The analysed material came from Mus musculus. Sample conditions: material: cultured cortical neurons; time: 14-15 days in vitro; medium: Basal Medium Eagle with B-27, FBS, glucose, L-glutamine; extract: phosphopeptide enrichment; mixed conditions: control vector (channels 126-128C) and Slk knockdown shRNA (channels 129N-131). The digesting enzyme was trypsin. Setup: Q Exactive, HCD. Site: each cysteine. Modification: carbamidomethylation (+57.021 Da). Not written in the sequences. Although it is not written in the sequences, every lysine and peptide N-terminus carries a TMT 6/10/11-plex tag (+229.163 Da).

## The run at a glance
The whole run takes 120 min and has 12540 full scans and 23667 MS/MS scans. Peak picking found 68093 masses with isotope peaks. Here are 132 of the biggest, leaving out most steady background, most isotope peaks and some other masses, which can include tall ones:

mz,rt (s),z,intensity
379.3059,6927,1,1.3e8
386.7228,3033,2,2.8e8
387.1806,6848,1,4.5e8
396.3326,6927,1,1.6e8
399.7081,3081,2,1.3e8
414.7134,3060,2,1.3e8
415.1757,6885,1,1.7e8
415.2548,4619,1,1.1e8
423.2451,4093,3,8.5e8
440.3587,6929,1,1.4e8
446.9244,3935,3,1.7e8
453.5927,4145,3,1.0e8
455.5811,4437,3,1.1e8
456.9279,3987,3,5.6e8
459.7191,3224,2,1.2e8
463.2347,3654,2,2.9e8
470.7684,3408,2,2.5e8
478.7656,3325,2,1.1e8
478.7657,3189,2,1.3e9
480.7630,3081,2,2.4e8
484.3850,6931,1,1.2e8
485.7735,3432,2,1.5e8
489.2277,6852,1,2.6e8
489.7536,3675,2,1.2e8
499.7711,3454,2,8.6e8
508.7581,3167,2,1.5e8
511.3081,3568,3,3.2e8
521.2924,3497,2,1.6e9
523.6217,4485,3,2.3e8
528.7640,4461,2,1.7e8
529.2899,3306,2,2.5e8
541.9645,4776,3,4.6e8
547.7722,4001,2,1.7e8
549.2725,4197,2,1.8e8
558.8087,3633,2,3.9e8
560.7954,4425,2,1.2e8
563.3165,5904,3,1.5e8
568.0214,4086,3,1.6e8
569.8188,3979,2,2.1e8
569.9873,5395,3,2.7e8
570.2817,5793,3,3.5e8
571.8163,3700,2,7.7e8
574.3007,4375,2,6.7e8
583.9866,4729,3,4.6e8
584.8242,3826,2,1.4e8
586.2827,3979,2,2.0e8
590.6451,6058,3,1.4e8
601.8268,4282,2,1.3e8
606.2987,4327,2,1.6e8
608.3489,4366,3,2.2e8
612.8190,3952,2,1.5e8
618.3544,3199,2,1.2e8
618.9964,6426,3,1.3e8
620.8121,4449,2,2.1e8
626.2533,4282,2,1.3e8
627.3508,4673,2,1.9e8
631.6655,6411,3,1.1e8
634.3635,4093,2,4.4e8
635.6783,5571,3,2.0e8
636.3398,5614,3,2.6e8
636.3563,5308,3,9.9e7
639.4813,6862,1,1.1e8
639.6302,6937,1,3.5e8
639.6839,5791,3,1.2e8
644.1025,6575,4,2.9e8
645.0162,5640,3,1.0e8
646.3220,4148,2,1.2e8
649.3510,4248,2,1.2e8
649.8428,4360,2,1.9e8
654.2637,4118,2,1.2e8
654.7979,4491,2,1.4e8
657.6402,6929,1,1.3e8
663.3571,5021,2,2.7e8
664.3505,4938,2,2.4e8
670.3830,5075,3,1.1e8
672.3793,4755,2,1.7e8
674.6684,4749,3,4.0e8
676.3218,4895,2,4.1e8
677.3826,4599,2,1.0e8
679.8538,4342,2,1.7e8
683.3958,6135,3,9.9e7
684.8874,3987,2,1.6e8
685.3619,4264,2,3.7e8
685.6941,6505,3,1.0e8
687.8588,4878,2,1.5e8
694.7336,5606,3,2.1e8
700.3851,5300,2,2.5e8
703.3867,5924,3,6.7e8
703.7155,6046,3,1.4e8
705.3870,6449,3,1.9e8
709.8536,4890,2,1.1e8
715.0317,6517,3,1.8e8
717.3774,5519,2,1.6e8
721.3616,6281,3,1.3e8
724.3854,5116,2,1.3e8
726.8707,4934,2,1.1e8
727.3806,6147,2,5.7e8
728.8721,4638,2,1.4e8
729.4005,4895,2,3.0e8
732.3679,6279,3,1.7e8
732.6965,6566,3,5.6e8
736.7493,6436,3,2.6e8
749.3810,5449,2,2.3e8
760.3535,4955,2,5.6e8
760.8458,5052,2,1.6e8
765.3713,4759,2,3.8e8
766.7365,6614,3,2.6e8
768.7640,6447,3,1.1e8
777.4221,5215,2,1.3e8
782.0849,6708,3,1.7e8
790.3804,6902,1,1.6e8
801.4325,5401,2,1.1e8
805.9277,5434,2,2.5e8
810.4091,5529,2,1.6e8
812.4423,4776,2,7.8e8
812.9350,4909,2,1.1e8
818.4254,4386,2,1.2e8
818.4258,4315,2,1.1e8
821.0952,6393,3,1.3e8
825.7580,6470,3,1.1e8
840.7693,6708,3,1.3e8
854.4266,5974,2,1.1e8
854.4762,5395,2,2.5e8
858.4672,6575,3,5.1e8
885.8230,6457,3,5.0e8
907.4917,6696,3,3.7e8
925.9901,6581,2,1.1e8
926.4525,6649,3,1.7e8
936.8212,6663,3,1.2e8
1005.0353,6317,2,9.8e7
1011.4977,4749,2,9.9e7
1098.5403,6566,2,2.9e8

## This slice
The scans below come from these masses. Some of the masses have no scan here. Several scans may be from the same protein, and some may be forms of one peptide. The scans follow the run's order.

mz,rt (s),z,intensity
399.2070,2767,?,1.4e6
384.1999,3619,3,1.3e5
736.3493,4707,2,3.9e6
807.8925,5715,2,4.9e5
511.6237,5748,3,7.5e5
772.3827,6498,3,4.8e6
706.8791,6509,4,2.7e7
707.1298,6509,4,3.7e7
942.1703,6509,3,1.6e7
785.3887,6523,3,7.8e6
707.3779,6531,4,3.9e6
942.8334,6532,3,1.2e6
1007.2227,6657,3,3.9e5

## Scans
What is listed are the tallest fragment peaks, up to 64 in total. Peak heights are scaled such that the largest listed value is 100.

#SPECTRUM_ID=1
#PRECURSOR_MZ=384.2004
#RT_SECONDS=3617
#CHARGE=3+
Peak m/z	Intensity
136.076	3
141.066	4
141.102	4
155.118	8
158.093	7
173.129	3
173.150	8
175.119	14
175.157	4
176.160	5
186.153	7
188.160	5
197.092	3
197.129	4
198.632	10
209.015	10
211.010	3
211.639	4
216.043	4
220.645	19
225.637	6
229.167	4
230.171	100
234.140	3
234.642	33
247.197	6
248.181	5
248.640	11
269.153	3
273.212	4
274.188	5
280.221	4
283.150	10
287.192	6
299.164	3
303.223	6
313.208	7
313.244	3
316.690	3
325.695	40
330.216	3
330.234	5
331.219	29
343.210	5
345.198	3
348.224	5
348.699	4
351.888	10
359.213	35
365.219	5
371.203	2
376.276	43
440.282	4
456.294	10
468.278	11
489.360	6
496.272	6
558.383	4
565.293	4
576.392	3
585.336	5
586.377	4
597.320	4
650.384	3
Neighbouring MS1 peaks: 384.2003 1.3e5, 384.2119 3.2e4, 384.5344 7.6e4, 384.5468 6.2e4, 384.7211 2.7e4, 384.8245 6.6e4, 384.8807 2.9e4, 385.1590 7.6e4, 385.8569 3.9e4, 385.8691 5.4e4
Marked peaks: 175.12 = y1 +R | 274.19 = y2 +V | 331.22 = b1 +T | 468.28 = b2 +H | 234.64 = b2^2 | 597.32 = b3 +E | 299.16 = b3^2 | 158.09 = y1-17 | 343.21 = y3-98 | 456.29 = y4-98 | 585.34 = y5-98 | 225.64 = b2-18^2 | 303.22 = a1 | 440.28 = a2 | 230.17 = intact tag
Candidates:
- THEIS[Phospho]VR: 99%

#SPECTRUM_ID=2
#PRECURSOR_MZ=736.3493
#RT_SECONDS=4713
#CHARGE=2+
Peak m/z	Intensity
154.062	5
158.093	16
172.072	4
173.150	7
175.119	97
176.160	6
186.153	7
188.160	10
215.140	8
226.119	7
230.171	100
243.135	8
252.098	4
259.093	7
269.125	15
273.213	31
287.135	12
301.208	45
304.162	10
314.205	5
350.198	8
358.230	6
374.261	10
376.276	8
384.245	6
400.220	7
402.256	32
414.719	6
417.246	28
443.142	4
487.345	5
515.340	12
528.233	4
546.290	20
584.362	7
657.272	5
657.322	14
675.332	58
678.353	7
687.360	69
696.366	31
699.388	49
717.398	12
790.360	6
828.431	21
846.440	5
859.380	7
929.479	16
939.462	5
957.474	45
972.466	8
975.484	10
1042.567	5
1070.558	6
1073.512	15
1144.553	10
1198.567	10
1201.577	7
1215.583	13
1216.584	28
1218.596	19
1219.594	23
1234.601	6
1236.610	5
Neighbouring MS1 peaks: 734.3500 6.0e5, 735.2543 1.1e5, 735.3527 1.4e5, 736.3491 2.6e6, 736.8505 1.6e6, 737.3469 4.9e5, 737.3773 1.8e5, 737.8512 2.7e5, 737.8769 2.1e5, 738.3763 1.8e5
Marked peaks: 175.12 = y1 +R | 304.16 = y2 +E | 417.25 = y3 +I | 546.29 = y4 +E | 675.33 = y5 +E | 790.36 = y6 +D | 301.21 = b1 +A | 402.26 = b2 +T | 515.34 = b3 +I | 158.09 = y1-17 | 287.14 = y2-17 | 400.22 = y3-17 | 657.32 = y5-18 | 859.38 = y7-98 | 972.47 = y8-98 | 1073.51 = y9-98 | 384.25 = b2-18 | 584.36 = b4-98 | 699.39 = b5-98 | 828.43 = b6-98 | 957.47 = b7-98 | 1070.56 = b8-98 | 273.21 = a1 | 374.26 = a2 | 487.35 = a3 | 687.36 = parent-98^2 | 215.14 = int TI | 243.14 = int EI | 259.09 = int EE | 230.17 = intact tag
Candidates:
- ATIS[Phospho]DEEIER: 99%

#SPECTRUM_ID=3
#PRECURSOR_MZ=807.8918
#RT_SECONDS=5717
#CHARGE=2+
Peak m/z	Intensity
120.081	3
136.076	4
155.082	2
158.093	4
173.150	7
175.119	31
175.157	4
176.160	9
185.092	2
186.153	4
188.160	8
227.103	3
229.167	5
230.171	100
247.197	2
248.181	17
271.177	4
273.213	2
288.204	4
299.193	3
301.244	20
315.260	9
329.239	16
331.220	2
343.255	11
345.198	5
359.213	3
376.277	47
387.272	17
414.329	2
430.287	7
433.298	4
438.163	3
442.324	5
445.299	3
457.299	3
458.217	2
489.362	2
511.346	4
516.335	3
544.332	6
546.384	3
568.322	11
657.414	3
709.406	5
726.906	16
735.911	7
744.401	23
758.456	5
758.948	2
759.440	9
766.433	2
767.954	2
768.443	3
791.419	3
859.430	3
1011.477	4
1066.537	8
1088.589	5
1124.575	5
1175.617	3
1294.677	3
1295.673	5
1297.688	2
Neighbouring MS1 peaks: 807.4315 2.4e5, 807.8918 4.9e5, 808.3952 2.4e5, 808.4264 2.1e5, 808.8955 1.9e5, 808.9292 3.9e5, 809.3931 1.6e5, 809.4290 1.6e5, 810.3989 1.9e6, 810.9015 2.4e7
Marked peaks: 175.12 = y1 +R | 288.20 = y2 +L | 387.27 = y3 +V | 744.40 = y8 | 859.43 = y9 +D | 329.24 = b1 +V | 442.32 = b2 +L | 158.09 = y1-17 | 271.18 = y2-17 | 511.35 = b3-98 | 301.24 = a1 | 414.33 = a2 | 230.17 = intact tag
Candidates:
- VLS[Phospho]M[Oxidation]DGAGGDVLR: 99%

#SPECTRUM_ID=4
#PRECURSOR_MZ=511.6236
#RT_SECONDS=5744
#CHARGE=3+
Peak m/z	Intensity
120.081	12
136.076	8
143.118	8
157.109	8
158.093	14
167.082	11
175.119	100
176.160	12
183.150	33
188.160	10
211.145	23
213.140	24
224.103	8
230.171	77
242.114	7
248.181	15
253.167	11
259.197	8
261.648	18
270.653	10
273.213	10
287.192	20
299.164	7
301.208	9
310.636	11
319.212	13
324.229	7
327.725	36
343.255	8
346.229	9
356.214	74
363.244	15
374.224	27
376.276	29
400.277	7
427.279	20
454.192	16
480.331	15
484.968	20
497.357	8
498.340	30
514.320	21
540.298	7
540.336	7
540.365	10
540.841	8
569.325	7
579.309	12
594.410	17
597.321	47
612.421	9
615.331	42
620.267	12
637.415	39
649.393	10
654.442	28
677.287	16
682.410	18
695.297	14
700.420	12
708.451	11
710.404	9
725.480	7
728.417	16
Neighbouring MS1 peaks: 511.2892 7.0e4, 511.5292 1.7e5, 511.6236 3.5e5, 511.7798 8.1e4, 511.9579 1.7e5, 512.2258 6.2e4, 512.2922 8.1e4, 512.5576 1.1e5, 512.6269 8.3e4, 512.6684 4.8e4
Marked peaks: 175.12 = y1 +R | 654.44 = y5 | 327.73 = y5^2 | 725.48 = y6 +A | 363.24 = y6^2 | 540.34 = y10^2 | 287.19 = b1 +G | 454.19 = b2 +S[Phospho] | 695.30 = b5 +PSG | 157.11 = y1-18 | 158.09 = y1-17 | 427.28 = y3-17 | 540.37 = y4-17 | 637.42 = y5-17 | 319.21 = y5-17^2 | 708.45 = y6-17 | 615.33 = y11-17^2 | 356.21 = b2-98 | 540.30 = b4-98 | 620.27 = b4-18 | 597.32 = b5-98 | 677.29 = b5-18 | 710.40 = b6-98 | 259.20 = a1 | 183.15 = int PI-28 | 211.15 = int PI | 224.10 = int PSG-18 | 242.11 = int PSG | 324.23 = int PIL | 480.33 = int PILR | 230.17 = intact tag | 540.84 = y10^2 iso1
Candidates:
- GS[Phospho]PSGLAPILRR: 99%

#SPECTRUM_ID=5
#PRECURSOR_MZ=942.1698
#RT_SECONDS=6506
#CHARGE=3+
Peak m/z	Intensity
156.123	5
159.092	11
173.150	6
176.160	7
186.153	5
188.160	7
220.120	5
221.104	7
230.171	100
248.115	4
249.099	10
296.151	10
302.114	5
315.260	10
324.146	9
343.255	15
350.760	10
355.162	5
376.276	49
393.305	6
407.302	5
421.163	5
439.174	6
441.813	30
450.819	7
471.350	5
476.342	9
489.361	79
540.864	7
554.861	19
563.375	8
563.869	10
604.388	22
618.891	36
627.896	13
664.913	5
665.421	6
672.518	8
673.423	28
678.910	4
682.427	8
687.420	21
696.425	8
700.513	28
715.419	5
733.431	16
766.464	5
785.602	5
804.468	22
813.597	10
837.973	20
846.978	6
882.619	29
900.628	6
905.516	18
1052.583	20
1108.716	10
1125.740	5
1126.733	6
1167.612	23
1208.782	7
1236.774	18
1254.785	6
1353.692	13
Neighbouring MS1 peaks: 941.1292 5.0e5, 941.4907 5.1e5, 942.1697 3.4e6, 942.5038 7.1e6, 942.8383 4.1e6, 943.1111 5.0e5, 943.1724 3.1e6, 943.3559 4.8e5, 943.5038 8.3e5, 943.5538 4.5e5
Marked peaks: 376.28 = y1 +K | 489.36 = y2 +L | 604.39 = y3 +D | 733.43 = y4 +E | 804.47 = y5 +A | 905.52 = y6 +T | 1052.58 = y7 +F | 1167.61 = y8 +D | 1353.69 = y9 +W | 343.26 = b1 +L | 700.51 = b2 +K | 350.76 = b2^2 | 813.60 = b3 +I | 407.30 = b3^2 | 471.35 = y2-18 | 715.42 = y4-18 | 882.62 = b4-98 | 441.81 = b4-98^2 | 1108.72 = b6-98 | 554.86 = b6-98^2 | 1236.77 = b7-98 | 618.89 = b7-98^2 | 687.42 = b8-98^2 | 837.97 = b10-98^2 | 315.26 = a1 | 672.52 = a2 | 785.60 = a3 | 296.15 = int HW-28 | 302.11 = int WD | 324.15 = int HW | 355.16 = int PEQ | 439.17 = int HWD | 159.09 = W immonium | 230.17 = intact tag
Candidates:
- LKIS[Phospho]PEQHWDFTAEDLK: 99%

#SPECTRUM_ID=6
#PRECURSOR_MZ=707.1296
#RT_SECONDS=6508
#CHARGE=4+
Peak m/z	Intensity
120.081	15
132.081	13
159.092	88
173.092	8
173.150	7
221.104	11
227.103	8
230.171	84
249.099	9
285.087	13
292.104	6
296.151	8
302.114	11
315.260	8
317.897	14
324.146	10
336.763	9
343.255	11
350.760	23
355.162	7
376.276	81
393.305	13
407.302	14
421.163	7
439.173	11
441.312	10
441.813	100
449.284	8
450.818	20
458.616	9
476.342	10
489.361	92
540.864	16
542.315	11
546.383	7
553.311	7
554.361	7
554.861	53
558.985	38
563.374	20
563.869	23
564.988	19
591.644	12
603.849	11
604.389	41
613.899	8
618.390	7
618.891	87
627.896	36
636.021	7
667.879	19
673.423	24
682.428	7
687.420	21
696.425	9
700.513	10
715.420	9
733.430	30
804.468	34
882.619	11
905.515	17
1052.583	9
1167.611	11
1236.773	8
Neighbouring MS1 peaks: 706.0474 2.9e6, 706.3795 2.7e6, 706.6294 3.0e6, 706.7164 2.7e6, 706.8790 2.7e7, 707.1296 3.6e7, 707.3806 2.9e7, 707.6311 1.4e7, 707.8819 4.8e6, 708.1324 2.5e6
Marked peaks: 376.28 = y1 +K | 489.36 = y2 +L | 604.39 = y3 +D | 733.43 = y4 +E | 804.47 = y5 +A | 905.52 = y6 +T | 1052.58 = y7 +F | 1167.61 = y8 +D | 343.26 = b1 +L | 700.51 = b2 +K | 350.76 = b2^2 | 407.30 = b3^2 +I | 603.85 = b6^2 +S[Phospho]PE | 667.88 = b7^2 +Q | 591.64 = b10^3 +HWD | 715.42 = y4-18 | 882.62 = b4-98 | 441.81 = b4-98^2 | 554.86 = b6-98^2 | 1236.77 = b7-98 | 618.89 = b7-98^2 | 687.42 = b8-98^2 | 315.26 = a1 | 173.09 = int TA | 227.10 = int PE | 296.15 = int HW-28 | 302.11 = int WD | 324.15 = int HW | 355.16 = int PEQ | 439.17 = int HWD | 120.08 = F immonium | 159.09 = W immonium | 230.17 = intact tag
Candidates:
- LKIS[Phospho]PEQHWDFTAEDLK selected as M+1: 99%

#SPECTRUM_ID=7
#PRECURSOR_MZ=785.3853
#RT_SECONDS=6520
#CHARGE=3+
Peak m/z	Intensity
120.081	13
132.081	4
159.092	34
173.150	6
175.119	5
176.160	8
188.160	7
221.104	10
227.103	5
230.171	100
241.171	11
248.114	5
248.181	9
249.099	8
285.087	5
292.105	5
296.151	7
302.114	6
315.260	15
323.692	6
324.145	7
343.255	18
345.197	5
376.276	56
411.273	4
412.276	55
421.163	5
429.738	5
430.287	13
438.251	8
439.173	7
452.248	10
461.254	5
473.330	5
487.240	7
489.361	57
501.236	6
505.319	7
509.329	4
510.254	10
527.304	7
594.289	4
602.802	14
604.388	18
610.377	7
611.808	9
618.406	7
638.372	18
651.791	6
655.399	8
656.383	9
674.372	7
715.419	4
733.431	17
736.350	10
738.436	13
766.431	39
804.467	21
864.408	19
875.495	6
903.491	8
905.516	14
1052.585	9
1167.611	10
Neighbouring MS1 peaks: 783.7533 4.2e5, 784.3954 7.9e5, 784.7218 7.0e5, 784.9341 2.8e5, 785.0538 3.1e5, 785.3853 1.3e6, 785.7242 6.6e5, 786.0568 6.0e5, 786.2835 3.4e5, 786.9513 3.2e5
Relative to scan 5, the neutral mass is about 470.35 Da lighter. Recurring here: scan 5's y1, y2, y3, y4, y5, y6, y7 and y8.
Marked peaks: 376.28 = y1 +K | 489.36 = y2 +L | 604.39 = y3 +D | 733.43 = y4 +E | 804.47 = y5 +A | 905.52 = y6 +T | 1052.59 = y7 +F | 1167.61 = y8 +D | 343.26 = b1 +I | 510.25 = b2 +S[Phospho] | 736.35 = b4 +PE | 864.41 = b5 +Q | 501.24 = b6^2 +H | 651.79 = b8^2 +WD | 715.42 = y4-18 | 412.28 = b2-98 | 509.33 = b3-98 | 638.37 = b4-98 | 766.43 = b5-98 | 903.49 = b6-98 | 452.25 = b6-98^2 | 602.80 = b8-98^2 | 315.26 = a1 | 227.10 = int PE | 296.15 = int HW-28 | 302.11 = int WD | 324.15 = int HW | 439.17 = int HWD | 120.08 = F immonium | 159.09 = W immonium | 230.17 = intact tag
Candidates:
- IS[Phospho]PEQHWDFTAEDLK: 90%

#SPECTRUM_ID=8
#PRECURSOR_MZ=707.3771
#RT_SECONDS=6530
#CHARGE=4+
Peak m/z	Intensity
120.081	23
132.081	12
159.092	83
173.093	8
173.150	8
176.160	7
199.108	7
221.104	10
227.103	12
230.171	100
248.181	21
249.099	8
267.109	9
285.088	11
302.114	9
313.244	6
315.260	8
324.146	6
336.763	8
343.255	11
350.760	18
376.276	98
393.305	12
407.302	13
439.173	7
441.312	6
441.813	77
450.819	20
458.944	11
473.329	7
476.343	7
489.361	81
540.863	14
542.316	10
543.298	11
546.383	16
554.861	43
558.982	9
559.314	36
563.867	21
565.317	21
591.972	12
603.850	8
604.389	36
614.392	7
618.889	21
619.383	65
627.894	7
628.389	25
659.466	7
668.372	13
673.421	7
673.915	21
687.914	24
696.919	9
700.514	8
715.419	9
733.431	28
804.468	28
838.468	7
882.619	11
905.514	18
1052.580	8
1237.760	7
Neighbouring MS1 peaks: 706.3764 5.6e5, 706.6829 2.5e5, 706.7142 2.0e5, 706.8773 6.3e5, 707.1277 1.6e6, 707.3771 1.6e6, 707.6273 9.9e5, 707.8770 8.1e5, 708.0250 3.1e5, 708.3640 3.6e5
Marked peaks: 376.28 = y1 +K | 489.36 = y2 +L | 604.39 = y3 +D | 733.43 = y4 +E | 804.47 = y5 +A | 905.51 = y6 +T | 1052.58 = y7 +F | 343.26 = b1 +L | 700.51 = b2 +K | 350.76 = b2^2 | 407.30 = b3^2 +I | 603.85 = b6^2 +S[Phospho]PE | 715.42 = y4-18 | 882.62 = b4-98 | 441.81 = b4-98^2 | 554.86 = b6-98^2 | 618.89 = b7-98^2 | 315.26 = a1 | 173.09 = int TA | 199.11 = int PE-28 | 227.10 = int PE | 302.11 = int WD | 324.15 = int HW | 439.17 = int HWD | 120.08 = F immonium | 159.09 = W immonium | 230.17 = intact tag
Candidates:
- LKIS[Phospho]PEQHWDFTAEDLK selected as M+2: 98%

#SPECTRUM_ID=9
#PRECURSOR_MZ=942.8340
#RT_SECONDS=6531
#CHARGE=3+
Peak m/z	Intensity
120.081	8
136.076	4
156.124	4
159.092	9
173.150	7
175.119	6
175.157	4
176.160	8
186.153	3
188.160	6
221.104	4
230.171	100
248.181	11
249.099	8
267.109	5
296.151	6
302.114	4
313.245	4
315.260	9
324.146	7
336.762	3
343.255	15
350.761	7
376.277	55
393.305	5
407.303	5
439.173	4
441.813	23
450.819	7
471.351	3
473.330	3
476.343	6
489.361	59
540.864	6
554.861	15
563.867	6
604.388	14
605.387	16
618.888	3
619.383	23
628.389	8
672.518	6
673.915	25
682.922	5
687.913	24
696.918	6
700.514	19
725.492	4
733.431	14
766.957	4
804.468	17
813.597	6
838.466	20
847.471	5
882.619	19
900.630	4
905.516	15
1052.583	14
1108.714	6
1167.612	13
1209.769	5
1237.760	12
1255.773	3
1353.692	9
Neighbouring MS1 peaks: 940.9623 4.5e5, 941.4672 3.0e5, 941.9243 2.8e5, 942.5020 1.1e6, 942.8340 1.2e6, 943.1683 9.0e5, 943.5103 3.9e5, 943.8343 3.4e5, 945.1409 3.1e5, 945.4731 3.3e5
Marked peaks: 376.28 = y1 +K | 489.36 = y2 +L | 604.39 = y3 +D | 733.43 = y4 +E | 804.47 = y5 +A | 905.52 = y6 +T | 1052.58 = y7 +F | 1167.61 = y8 +D | 1353.69 = y9 +W | 343.26 = b1 +L | 700.51 = b2 +K | 350.76 = b2^2 | 813.60 = b3 +I | 407.30 = b3^2 | 471.35 = y2-18 | 882.62 = b4-98 | 441.81 = b4-98^2 | 1108.71 = b6-98 | 554.86 = b6-98^2 | 1237.76 = b7-98 | 619.38 = b7-98^2 | 687.91 = b8-98^2 | 838.47 = b10-98^2 | 315.26 = a1 | 672.52 = a2 | 267.11 = int Q[Deamidated]H | 296.15 = int HW-28 | 302.11 = int WD | 324.15 = int HW | 439.17 = int HWD | 120.08 = F immonium | 159.09 = W immonium | 230.17 = intact tag | 605.39 = y3 iso1
Candidates:
- LKIS[Phospho]PEQ[Deamidated]HWDFTAEDLK selected as M+1: 90%

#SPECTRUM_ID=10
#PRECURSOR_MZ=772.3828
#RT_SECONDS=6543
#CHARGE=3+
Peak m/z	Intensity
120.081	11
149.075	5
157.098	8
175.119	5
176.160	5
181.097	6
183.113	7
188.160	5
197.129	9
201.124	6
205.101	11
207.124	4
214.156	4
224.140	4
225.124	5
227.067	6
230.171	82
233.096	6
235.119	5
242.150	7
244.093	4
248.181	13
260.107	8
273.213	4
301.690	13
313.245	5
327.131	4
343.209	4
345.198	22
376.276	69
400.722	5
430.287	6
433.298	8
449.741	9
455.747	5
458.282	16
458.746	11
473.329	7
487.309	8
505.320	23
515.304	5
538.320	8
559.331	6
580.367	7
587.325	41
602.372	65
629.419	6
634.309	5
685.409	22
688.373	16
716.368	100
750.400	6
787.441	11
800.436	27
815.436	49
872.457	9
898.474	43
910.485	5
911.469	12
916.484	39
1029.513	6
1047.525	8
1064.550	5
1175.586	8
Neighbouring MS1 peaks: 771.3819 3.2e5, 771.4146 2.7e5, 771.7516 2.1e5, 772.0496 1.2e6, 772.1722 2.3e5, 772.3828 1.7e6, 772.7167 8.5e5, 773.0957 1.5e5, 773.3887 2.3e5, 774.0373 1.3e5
Marked peaks: 376.28 = y1 +K | 505.32 = y2 +E | 602.37 = y3 +P | 301.69 = y3^2 | 634.31 = y8^2 | 345.20 = b1 +D | 458.28 = b2 +L | 587.33 = b3 +E | 716.37 = b4 +E | 815.44 = b5 +V | 916.48 = b6 +T | 1047.53 = b7 +M | 1175.59 = b8 +Q | 487.31 = y2-18 | 685.41 = y4-98 | 343.21 = y4-98^2 | 800.44 = y5-98 | 400.72 = y5-98^2 | 898.47 = b6-18 | 1029.51 = b7-18 | 430.29 = a2 | 559.33 = a3 | 688.37 = a4 | 787.44 = a5 | 183.11 = int VT-18 | 201.12 = int VT | 205.10 = int TM-28 | 214.16 = int QL-28 | 233.10 = int TM | 242.15 = int QL | 244.09 = int QD | 260.11 = int MQ | 230.17 = intact tag
Candidates:
- DLEEVTMQLQDT[Phospho]PEK selected as M+1: 98%

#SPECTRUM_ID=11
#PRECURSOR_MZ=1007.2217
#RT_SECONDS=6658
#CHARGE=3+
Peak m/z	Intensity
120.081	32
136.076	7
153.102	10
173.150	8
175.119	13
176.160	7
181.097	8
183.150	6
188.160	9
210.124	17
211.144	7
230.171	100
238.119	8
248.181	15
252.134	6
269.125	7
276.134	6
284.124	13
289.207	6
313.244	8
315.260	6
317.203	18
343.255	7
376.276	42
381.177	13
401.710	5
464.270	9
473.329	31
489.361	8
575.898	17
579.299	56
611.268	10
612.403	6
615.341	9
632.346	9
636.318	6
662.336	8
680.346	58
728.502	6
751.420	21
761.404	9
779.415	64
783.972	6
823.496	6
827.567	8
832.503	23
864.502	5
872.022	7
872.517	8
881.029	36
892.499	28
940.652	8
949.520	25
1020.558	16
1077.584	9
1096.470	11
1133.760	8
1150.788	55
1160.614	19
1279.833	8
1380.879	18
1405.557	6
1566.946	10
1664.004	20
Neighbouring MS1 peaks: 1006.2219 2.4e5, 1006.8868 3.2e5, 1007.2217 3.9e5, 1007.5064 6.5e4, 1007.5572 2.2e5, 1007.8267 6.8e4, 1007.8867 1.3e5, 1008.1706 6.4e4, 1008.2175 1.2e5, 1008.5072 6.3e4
Marked peaks: 376.28 = y1 +K | 473.33 = y2 +P | 728.50 = y4 +VR | 827.57 = y5 +V | 940.65 = y6 +L | 1150.79 = y8 +PL | 575.90 = y8^2 | 1279.83 = y9 +E | 1380.88 = y10 +T | 1566.95 = y12 +GQ[Deamidated] | 783.97 = y12^2 | 1664.00 = y13 +P | 832.50 = y13^2 | 881.03 = y14^2 +P | 317.20 = b1 +S | 464.27 = b2 +F | 579.30 = b3 +D | 680.35 = b4 +T | 779.42 = b5 +V | 892.50 = b6 +I | 949.52 = b7 +G | 1020.56 = b8 +A | 1077.58 = b9 +G | 612.40 = y3-17 | 1133.76 = y8-17 | 823.50 = y13-18^2 | 872.02 = y14-18^2 | 872.52 = y14-17^2 | 662.34 = b4-18 | 761.40 = b5-18 | 1160.61 = b10-98 | 289.21 = a1 | 751.42 = a5 | 864.50 = a6 | 183.15 = int PL-28 | 211.14 = int PL | 252.13 = int PPG | 284.12 = int PGQ[Deamidated] | 381.18 = int PPGQ[Deamidated] | 611.27 = int PPGQ[Deamidated]TE | 120.08 = F immonium | 230.17 = intact tag
Candidates:
- SFDTVIGAGT[Phospho]PPGQ[Deamidated]TEPLLVVRPK selected as M+1: 90%

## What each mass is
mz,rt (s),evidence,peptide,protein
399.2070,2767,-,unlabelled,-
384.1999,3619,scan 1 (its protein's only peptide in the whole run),THEIS[Phospho]VR,Adcy3 (rests on one peptide)
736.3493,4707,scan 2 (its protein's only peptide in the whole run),ATIS[Phospho]DEEIER,Chmp2b (rests on one peptide)
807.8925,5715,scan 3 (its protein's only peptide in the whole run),VLS[Phospho]M[Oxidation]DGAGGDVLR,Pcnx3 (rests on one peptide)
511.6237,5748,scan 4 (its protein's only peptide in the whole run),GS[Phospho]PSGLAPILRR,Slc4a3 (rests on one peptide)
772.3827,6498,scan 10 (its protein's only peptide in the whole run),DLEEVTMQLQDT[Phospho]PEK selected as M+1,Gabbr2 (rests on one peptide)
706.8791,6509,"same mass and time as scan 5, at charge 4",LKIS[Phospho]PEQHWDFTAEDLK,Map2k4
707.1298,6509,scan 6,LKIS[Phospho]PEQHWDFTAEDLK selected as M+1,Map2k4
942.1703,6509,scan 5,LKIS[Phospho]PEQHWDFTAEDLK,Map2k4
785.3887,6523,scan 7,IS[Phospho]PEQHWDFTAEDLK,Map2k4
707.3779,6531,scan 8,LKIS[Phospho]PEQHWDFTAEDLK selected as M+2,Map2k4
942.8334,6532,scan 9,LKIS[Phospho]PEQ[Deamidated]HWDFTAEDLK selected as M+1,Map2k4
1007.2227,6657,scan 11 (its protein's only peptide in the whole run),SFDTVIGAGT[Phospho]PPGQ[Deamidated]TEPLLVVRPK selected as M+1,Pcnx3 (rests on one peptide)

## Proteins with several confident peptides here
- Scans 3 and 11: 2 peptides of Pecanex-like protein 3 (Pcnx3, Q8VI59). These scans cover residues 361-384 and 503-515 of its 2028 residues.
- Scans 5, 6, 7, 8 and 9: 2 peptides of Dual specificity mitogen-activated protein kinase kinase 4 (Map2k4, P47809). These scans cover residues 85-101 of its 397 residues.